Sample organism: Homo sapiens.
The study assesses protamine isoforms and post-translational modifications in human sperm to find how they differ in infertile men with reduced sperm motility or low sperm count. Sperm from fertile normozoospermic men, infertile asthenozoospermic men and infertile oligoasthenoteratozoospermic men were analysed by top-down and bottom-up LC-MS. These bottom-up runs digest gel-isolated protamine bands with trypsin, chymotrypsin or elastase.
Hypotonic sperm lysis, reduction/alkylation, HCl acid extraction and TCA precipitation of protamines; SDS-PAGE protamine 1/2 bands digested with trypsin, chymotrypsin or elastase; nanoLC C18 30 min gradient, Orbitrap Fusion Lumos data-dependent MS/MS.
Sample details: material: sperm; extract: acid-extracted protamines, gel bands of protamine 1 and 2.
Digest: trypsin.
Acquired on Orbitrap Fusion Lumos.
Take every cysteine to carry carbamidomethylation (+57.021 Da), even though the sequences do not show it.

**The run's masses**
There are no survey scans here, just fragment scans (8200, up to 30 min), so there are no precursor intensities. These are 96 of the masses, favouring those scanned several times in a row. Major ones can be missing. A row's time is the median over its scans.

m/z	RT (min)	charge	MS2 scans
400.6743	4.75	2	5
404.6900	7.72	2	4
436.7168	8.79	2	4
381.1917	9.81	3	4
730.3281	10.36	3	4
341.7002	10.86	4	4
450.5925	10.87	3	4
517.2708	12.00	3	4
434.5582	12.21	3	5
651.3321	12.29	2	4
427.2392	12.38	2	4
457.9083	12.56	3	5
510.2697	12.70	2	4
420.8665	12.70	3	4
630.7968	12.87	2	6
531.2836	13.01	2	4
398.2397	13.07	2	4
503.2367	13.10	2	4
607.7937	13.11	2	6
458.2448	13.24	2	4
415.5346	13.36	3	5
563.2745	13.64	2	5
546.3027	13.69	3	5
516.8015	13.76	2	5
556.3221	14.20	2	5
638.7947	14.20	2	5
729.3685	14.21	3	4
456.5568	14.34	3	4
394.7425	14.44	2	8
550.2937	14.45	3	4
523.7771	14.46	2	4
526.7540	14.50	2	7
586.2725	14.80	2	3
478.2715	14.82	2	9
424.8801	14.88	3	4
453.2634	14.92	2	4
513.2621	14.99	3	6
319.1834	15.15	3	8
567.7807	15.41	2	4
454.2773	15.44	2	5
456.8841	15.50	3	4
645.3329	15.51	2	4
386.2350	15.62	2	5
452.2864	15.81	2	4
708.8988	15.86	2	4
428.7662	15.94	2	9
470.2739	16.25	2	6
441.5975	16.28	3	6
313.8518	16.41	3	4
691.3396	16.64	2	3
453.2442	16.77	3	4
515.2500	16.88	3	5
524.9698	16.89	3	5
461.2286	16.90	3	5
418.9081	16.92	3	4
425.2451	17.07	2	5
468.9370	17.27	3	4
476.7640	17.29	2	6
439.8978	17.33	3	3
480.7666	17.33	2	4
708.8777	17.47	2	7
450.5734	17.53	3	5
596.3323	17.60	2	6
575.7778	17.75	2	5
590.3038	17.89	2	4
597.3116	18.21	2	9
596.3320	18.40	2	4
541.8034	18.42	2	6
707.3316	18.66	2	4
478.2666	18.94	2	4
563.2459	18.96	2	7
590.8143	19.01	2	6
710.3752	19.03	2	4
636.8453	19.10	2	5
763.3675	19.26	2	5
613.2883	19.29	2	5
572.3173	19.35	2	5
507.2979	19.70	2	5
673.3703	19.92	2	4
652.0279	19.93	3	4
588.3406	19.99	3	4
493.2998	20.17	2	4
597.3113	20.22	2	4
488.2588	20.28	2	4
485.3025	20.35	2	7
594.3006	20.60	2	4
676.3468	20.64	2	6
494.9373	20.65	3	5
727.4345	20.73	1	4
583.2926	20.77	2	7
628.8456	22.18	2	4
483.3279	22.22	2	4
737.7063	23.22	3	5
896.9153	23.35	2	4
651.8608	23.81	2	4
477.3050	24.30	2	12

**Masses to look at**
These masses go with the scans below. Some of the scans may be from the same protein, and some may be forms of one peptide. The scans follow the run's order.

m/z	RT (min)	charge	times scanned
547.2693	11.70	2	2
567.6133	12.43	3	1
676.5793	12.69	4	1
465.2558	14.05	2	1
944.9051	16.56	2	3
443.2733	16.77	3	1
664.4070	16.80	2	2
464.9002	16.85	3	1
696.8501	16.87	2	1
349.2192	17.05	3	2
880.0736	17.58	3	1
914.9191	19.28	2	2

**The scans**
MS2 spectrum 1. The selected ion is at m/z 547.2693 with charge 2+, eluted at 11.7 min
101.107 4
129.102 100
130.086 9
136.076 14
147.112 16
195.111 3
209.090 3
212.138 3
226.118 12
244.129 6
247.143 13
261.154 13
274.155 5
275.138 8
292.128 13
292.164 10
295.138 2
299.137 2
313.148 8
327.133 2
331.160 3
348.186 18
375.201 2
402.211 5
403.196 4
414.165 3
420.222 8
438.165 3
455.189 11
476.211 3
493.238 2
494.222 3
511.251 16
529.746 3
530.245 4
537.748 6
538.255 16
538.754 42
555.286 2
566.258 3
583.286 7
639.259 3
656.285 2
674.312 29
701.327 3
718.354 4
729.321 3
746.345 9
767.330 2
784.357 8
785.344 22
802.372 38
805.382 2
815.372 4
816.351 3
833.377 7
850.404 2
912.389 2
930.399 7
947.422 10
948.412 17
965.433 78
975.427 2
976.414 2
Labelled peaks: 147.112 (y(1)) | 261.154 (y(2)) | 348.186 (y(3)) | 511.251 (y(4)) | 674.312 (y(5)) | 802.372 (y(6)) | 965.433 (y(7)) | 292.164 (b(2)) | 420.222 (b(3)) | 583.286 (b(4)) | 746.345 (b(5)) | 833.377 (b(6)) | 947.422 (b(7)) | 129.102 (y(1)-H2O) | 130.086 (y(1)-NH3) | 244.129 (y(2)-NH3) | 331.160 (y(3)-NH3) | 493.238 (y(4)-H2O) | 494.222 (y(4)-NH3) | 784.357 (y(6)-H2O) | 785.344 (y(6)-NH3) | 948.412 (y(7)-NH3) | 274.155 (b(2)-H2O) | 275.138 (b(2)-NH3) | 402.211 (b(3)-H2O) | 403.196 (b(3)-NH3) | 566.258 (b(4)-NH3) | 729.321 (b(5)-NH3) | 815.372 (b(6)-H2O) | 816.351 (b(6)-NH3) | 930.399 (b(7)-NH3) | 101.107 (a(1)) | 718.354 (a(5)) | 805.382 (a(6)) | 538.754 (precursor-NH3^2+) | 292.128 (internal-YQ) | 299.137 (internal-YY-CO) | 327.133 (internal-YY) | 414.165 (internal-YYS) | 455.189 (internal-YQY) | 136.076 (imm Y)
Potential peptides: {"KYQYYSNK": "99%"}

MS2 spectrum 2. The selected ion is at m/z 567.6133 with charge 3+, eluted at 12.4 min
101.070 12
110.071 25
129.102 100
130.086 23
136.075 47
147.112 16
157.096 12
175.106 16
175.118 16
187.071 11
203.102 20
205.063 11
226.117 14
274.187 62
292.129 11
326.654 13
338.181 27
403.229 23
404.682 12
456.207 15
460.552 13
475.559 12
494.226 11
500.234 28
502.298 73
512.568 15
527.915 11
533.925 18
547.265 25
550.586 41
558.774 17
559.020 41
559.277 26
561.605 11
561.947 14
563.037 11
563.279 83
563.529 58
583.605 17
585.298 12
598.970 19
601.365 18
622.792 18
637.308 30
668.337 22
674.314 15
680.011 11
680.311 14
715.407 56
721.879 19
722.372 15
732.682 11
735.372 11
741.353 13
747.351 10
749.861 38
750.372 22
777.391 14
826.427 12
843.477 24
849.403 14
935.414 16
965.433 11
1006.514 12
Relative to scan 1, this peptide measures about 607.29 Da heavier. The peaks in common include that scan's y(1), y(5) and y(7).
Labelled peaks: 147.112 (y(1)) | 674.314 (y(5)) | 965.433 (y(7)) | 547.265 (y(8)^2+) | 668.337 (y(10)^2+) | 749.861 (y(11)^2+) | 533.925 (y(12)^3+) | 203.102 (b(2)) | 129.102 (y(1)-H2O) | 130.086 (y(1)-NH3) | 494.226 (y(4)-NH3) | 741.353 (y(11)-NH3^2+) | 175.106 (a(2)) | 561.605 (precursor-H2O^3+) | 101.070 (imm Q) | 136.075 (imm Y)
Potential peptides: {"TTYNKKYQYYSNK": "99%"}

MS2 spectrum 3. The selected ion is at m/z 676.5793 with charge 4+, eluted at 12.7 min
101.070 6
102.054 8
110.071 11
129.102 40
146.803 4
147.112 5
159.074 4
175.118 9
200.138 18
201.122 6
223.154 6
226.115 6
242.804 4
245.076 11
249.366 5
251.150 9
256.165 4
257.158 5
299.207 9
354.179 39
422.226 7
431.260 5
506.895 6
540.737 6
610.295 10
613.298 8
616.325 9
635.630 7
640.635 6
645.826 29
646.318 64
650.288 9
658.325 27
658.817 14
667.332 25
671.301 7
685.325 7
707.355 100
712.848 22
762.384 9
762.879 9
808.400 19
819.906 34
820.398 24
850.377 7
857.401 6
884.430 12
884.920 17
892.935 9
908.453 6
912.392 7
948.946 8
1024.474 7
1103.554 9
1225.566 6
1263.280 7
Labelled peaks: 147.112 (y(1)) | 422.226 (y(4)) | 610.295 (y(6)) | 707.355 (y(7)) | 354.179 (y(7)^2+) | 808.400 (y(8)) | 658.817 (y(24)^4+) | 200.138 (b(2)) | 299.207 (b(3)) | 616.325 (b(6)) | 712.848 (b(13)^2+) | 762.384 (b(14)^2+) | 819.906 (b(15)^2+) | 884.430 (b(16)^2+) | 129.102 (y(1)-H2O) | 101.070 (imm Q) | 102.054 (imm E) | 762.879 (b(14)^2+ isotope)
Potential peptides: {"AKVTSEPQKPNEDVDEQTPSTSSTK": "99%"}

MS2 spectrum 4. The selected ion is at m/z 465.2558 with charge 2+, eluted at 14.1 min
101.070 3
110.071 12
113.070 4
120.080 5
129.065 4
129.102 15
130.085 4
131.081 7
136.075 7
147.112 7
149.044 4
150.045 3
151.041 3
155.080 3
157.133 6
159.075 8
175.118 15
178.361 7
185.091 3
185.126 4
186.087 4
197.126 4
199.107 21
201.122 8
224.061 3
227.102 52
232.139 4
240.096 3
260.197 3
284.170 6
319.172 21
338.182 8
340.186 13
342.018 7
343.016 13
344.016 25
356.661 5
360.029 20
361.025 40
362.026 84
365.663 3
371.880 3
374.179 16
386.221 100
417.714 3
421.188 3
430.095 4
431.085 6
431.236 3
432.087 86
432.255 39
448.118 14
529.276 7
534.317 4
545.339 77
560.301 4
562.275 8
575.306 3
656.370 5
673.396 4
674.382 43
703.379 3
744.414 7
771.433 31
Labelled peaks: 175.118 (y(1)) | 232.139 (y(2)) | 319.172 (y(3)) | 432.255 (y(4)) | 545.339 (y(5)) | 674.382 (y(6)) | 771.433 (y(7)) | 386.221 (y(7)^2+) | 159.075 (b(2)) | 656.370 (y(6)-H2O) | 131.081 (a(2)) | 340.186 (internal-PEI)
Potential peptides: {"ASPEIISGR": "99%"}

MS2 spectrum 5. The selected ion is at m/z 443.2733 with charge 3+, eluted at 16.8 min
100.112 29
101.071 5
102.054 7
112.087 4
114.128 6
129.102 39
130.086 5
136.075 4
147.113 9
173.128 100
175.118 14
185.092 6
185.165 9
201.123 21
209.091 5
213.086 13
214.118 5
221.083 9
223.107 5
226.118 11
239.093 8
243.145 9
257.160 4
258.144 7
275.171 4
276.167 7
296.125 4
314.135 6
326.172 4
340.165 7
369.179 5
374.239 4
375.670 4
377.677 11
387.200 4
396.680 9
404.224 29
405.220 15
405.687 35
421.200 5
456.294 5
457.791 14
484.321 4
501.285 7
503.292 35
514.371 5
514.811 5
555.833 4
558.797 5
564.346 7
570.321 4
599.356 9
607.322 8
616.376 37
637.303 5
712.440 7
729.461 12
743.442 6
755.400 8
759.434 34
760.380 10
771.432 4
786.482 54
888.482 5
Labelled peaks: 175.118 (y(1)) | 276.167 (y(2)) | 404.224 (y(3)) | 503.292 (y(4)) | 616.376 (y(5)) | 729.461 (y(6)) | 786.482 (y(7)) | 457.791 (y(8)^2+) | 514.811 (y(9)^2+) | 564.346 (y(10)^2+) | 201.123 (b(2)) | 712.440 (b(7)) | 387.200 (y(3)-NH3) | 243.145 (y(4)-H2O^2+) | 555.833 (y(10)-NH3^2+) | 173.128 (a(2)) | 214.118 (internal-VN) | 101.071 (imm Q) | 112.087 (imm R-NH3)
Potential peptides: {"SLVNKGILVQTR": "99%"}

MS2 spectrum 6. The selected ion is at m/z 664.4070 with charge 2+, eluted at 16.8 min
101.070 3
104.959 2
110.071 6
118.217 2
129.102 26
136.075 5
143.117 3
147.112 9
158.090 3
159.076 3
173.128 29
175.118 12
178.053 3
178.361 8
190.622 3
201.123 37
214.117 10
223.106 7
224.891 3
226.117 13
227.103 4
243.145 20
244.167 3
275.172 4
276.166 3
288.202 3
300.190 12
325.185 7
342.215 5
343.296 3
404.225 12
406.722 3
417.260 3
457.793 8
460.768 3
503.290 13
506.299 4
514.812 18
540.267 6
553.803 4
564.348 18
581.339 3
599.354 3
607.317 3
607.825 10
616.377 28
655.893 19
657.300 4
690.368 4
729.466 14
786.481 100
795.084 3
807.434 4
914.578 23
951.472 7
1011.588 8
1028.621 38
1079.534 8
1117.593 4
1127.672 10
The same neutral mass as scan 5, at another charge and at about the same time. Shared peaks include scan 5's y(3), y(4), y(5), y(6), y(7), y(8)^2+, y(9)^2+ and y(10)^2+.
Labelled peaks: 175.118 (y(1)) | 276.166 (y(2)) | 404.225 (y(3)) | 503.290 (y(4)) | 616.377 (y(5)) | 729.466 (y(6)) | 786.481 (y(7)) | 914.578 (y(8)) | 457.793 (y(8)^2+) | 1028.621 (y(9)) | 514.812 (y(9)^2+) | 564.348 (y(10)^2+) | 201.123 (b(2)) | 300.190 (b(3)) | 599.354 (b(6)) | 158.090 (y(1)-NH3) | 1011.588 (y(9)-NH3) | 506.299 (y(9)-NH3^2+) | 581.339 (b(6)-H2O) | 173.128 (a(2)) | 655.893 (precursor-NH3^2+) | 214.117 (internal-VN) | 243.145 (internal-NK) | 342.215 (internal-VNK) | 101.070 (imm Q)
Potential peptides: {"SLVNKGILVQTR": "99%"}

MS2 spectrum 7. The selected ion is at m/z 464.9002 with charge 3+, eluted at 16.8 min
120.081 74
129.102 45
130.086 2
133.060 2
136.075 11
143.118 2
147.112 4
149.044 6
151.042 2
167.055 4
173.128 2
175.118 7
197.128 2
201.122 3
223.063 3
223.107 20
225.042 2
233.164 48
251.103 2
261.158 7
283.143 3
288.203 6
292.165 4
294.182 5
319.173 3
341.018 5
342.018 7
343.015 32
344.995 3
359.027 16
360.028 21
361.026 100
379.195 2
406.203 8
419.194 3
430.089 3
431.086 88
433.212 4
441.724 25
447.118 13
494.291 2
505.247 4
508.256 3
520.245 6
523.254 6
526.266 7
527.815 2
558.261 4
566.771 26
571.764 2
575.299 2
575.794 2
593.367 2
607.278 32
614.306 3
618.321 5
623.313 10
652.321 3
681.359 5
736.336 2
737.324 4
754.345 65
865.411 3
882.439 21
Labelled peaks: 175.118 (y(1)) | 319.173 (y(3)) | 406.203 (y(4)) | 520.245 (y(5)) | 607.278 (y(6)) | 754.345 (y(7)) | 882.439 (y(8)) | 441.724 (y(8)^2+) | 523.254 (y(9)^2+) | 566.771 (y(10)^2+) | 623.313 (y(11)^2+) | 261.158 (b(2)) | 736.336 (y(7)-H2O) | 737.324 (y(7)-NH3) | 865.411 (y(8)-NH3) | 433.212 (y(8)-NH3^2+) | 558.261 (y(10)-NH3^2+) | 614.306 (y(11)-H2O^2+) | 233.164 (a(2)) | 173.128 (internal-LS-CO) | 201.122 (internal-LS) | 223.107 (internal-SY-CO) | 251.103 (internal-SY) | 292.165 (internal-YK) | 379.195 (internal-SYK) | 526.266 (internal-SYKF) | 120.081 (imm F) | 136.075 (imm Y)
Potential peptides: {"FLSYKFSNSGSR": "99%"}

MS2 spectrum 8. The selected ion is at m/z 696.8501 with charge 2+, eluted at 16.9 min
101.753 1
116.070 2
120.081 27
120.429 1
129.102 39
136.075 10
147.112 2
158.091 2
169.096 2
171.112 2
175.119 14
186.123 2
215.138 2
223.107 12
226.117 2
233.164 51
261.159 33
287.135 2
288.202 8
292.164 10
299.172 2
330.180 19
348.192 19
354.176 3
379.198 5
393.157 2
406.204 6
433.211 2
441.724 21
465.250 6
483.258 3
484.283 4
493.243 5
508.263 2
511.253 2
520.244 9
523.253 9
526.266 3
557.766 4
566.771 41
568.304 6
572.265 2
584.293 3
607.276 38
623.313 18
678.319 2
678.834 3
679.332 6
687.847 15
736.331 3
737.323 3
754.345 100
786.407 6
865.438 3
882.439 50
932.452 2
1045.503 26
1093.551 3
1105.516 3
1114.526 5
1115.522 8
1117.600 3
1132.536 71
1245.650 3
The same neutral mass as scan 7, at another charge and at about the same time. Shared peaks include that scan's y(5), y(6), y(7), y(8), y(8)^2+, y(9)^2+, y(10)^2+ and y(11)^2+.
Labelled peaks: 175.119 (y(1)) | 406.204 (y(4)) | 520.244 (y(5)) | 607.276 (y(6)) | 754.345 (y(7)) | 882.439 (y(8)) | 441.724 (y(8)^2+) | 1045.503 (y(9)) | 523.253 (y(9)^2+) | 1132.536 (y(10)) | 566.771 (y(10)^2+) | 623.313 (y(11)^2+) | 261.159 (b(2)) | 348.192 (b(3)) | 511.253 (b(4)) | 158.091 (y(1)-NH3) | 736.331 (y(7)-H2O) | 737.323 (y(7)-NH3) | 433.211 (y(8)-NH3^2+) | 330.180 (b(3)-H2O) | 493.243 (b(4)-H2O) | 1114.526 (b(10)-NH3) | 557.766 (b(10)-NH3^2+) | 233.164 (a(2)) | 483.258 (a(4)) | 687.847 (precursor-H2O^2+) | 292.164 (internal-YK) | 379.198 (internal-SYK) | 526.266 (internal-SYKF) | 120.081 (imm F) | 136.075 (imm Y)
Potential peptides: {"FLSYKFSNSGSR": "99%"}

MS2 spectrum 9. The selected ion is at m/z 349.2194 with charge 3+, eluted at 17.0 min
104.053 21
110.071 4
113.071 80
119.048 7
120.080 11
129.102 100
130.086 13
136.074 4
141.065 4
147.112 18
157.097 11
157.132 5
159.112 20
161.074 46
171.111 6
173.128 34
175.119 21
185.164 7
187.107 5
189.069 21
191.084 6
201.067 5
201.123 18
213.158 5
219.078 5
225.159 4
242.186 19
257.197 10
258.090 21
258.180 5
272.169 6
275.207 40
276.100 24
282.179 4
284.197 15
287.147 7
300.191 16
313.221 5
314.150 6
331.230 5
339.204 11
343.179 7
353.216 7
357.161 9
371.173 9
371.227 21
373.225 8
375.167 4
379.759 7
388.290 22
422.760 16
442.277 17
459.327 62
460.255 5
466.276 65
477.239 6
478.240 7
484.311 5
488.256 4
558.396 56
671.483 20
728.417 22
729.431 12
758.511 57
Labelled peaks: 147.112 (y(1)) | 275.207 (y(2)) | 388.290 (y(3)) | 459.327 (y(4)) | 558.396 (y(5)) | 671.483 (y(6)) | 758.511 (y(7)) | 379.759 (y(7)^2+) | 157.097 (b(2)) | 375.167 (b(4)) | 488.256 (b(5)) | 130.086 (y(1)-NH3) | 257.197 (y(2)-H2O) | 258.180 (y(2)-NH3) | 357.161 (b(4)-H2O) | 129.102 (a(2)) | 460.255 (a(5)) | 258.090 (internal-GMS-H2O) | 276.100 (internal-GMS) | 282.179 (internal-SLV-H2O) | 284.197 (internal-LVA) | 300.191 (internal-SLV) | 313.221 (internal-ALK) | 371.227 (internal-SLVA) | 104.053 (imm M)
Potential peptides: {"VGMSLVALKK": "99%"}

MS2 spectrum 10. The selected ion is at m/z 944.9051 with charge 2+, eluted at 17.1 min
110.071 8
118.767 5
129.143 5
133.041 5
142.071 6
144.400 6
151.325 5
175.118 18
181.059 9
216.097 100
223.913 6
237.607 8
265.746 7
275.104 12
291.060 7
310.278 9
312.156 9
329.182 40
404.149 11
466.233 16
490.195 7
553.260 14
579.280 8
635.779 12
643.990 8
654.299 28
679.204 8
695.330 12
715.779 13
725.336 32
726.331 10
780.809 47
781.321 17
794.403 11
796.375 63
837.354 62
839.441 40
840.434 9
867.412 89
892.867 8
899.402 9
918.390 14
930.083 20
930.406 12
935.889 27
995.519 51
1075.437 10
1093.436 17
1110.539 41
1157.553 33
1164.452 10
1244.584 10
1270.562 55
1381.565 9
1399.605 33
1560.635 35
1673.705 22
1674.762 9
Labelled peaks: -
Potential peptides: unknown

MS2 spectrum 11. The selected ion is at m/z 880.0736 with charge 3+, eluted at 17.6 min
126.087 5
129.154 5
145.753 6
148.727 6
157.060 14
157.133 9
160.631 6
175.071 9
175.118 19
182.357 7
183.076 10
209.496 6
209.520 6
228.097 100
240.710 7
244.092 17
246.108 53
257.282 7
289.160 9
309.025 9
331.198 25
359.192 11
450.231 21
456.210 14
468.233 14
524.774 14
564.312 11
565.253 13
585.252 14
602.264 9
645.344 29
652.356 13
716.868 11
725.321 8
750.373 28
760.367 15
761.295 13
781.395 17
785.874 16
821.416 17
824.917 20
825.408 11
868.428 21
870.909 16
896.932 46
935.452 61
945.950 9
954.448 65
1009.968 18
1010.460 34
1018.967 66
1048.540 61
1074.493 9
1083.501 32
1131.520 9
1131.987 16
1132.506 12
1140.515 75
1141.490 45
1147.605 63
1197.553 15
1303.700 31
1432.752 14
Labelled peaks: 175.118 (y(1)) | 450.231 (y(4)) | 565.253 (y(5)) | 750.373 (y(7)) | 821.416 (y(8)) | 935.452 (y(9)) | 468.233 (y(9)^2+) | 1048.540 (y(10)) | 524.774 (y(10)^2+) | 1147.605 (y(11)) | 1303.700 (y(13)) | 652.356 (y(13)^2+) | 1432.752 (y(14)) | 716.868 (y(14)^2+) | 781.395 (y(15)^2+) | 824.917 (y(16)^2+) | 868.428 (y(17)^2+) | 896.932 (y(18)^2+) | 954.448 (y(19)^2+) | 1018.967 (y(20)^2+) | 1083.501 (y(21)^2+) | 1140.515 (y(22)^2+) | 175.071 (b(2)) | 246.108 (b(3)) | 359.192 (b(4)) | 945.950 (y(19)-NH3^2+) | 1009.968 (y(20)-H2O^2+) | 1010.460 (y(20)-NH3^2+) | 1074.493 (y(21)-H2O^2+) | 1131.520 (y(22)-H2O^2+) | 1131.987 (y(22)-NH3^2+) | 157.060 (b(2)-H2O) | 228.097 (b(3)-H2O) | 456.210 (b(5)-NH3) | 585.252 (b(6)-NH3) | 331.198 (a(4)) | 244.092 (internal-NE)
Potential peptides: {"SSAINEEDGSSEEGVVINAGKDSTSR": "99%"}

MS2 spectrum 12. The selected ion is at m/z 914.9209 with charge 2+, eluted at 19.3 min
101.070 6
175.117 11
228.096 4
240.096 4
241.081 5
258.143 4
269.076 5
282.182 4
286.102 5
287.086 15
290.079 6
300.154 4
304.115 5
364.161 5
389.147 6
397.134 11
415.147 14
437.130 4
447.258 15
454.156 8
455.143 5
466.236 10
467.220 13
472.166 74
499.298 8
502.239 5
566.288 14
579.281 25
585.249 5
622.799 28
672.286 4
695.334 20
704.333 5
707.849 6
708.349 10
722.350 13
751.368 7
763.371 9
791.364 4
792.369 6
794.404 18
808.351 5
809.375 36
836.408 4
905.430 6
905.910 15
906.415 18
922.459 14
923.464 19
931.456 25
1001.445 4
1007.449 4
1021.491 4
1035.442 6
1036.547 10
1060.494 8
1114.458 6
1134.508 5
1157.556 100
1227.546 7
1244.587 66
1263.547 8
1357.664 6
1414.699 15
Labelled peaks: -
Potential peptides: unassigned

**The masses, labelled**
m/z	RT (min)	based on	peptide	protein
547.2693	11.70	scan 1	KYQYYSNK	PLA2G2A
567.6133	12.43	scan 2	TTYNKKYQYYSNK	PLA2G2A
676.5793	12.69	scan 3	AKVTSEPQKPNEDVDEQTPSTSSTK	CXorf51A
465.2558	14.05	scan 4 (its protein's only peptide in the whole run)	ASPEIISGR	MPC1L (rests on one peptide)
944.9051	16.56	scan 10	no label	-
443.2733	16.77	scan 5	SLVNKGILVQTR	H1-6
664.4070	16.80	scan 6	SLVNKGILVQTR	H1-6
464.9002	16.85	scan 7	FLSYKFSNSGSR	PLA2G2A
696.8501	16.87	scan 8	FLSYKFSNSGSR	PLA2G2A
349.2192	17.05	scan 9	VGMSLVALKK	H1-6
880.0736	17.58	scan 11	SSAINEEDGSSEEGVVINAGKDSTSR	MENT
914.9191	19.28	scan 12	no label	-

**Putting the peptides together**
- Scans 1, 2, 7 and 8: 3 peptides of Phospholipase A2, membrane associated (PLA2G2A, P14555). These scans cover residues 83-94 and 123-135 of its 144 residues.
- Scans 5, 6 and 9: 2 peptides of Histone H1t (H1-6, P22492). These scans cover residues 59-68 and 90-101 of its 207 residues.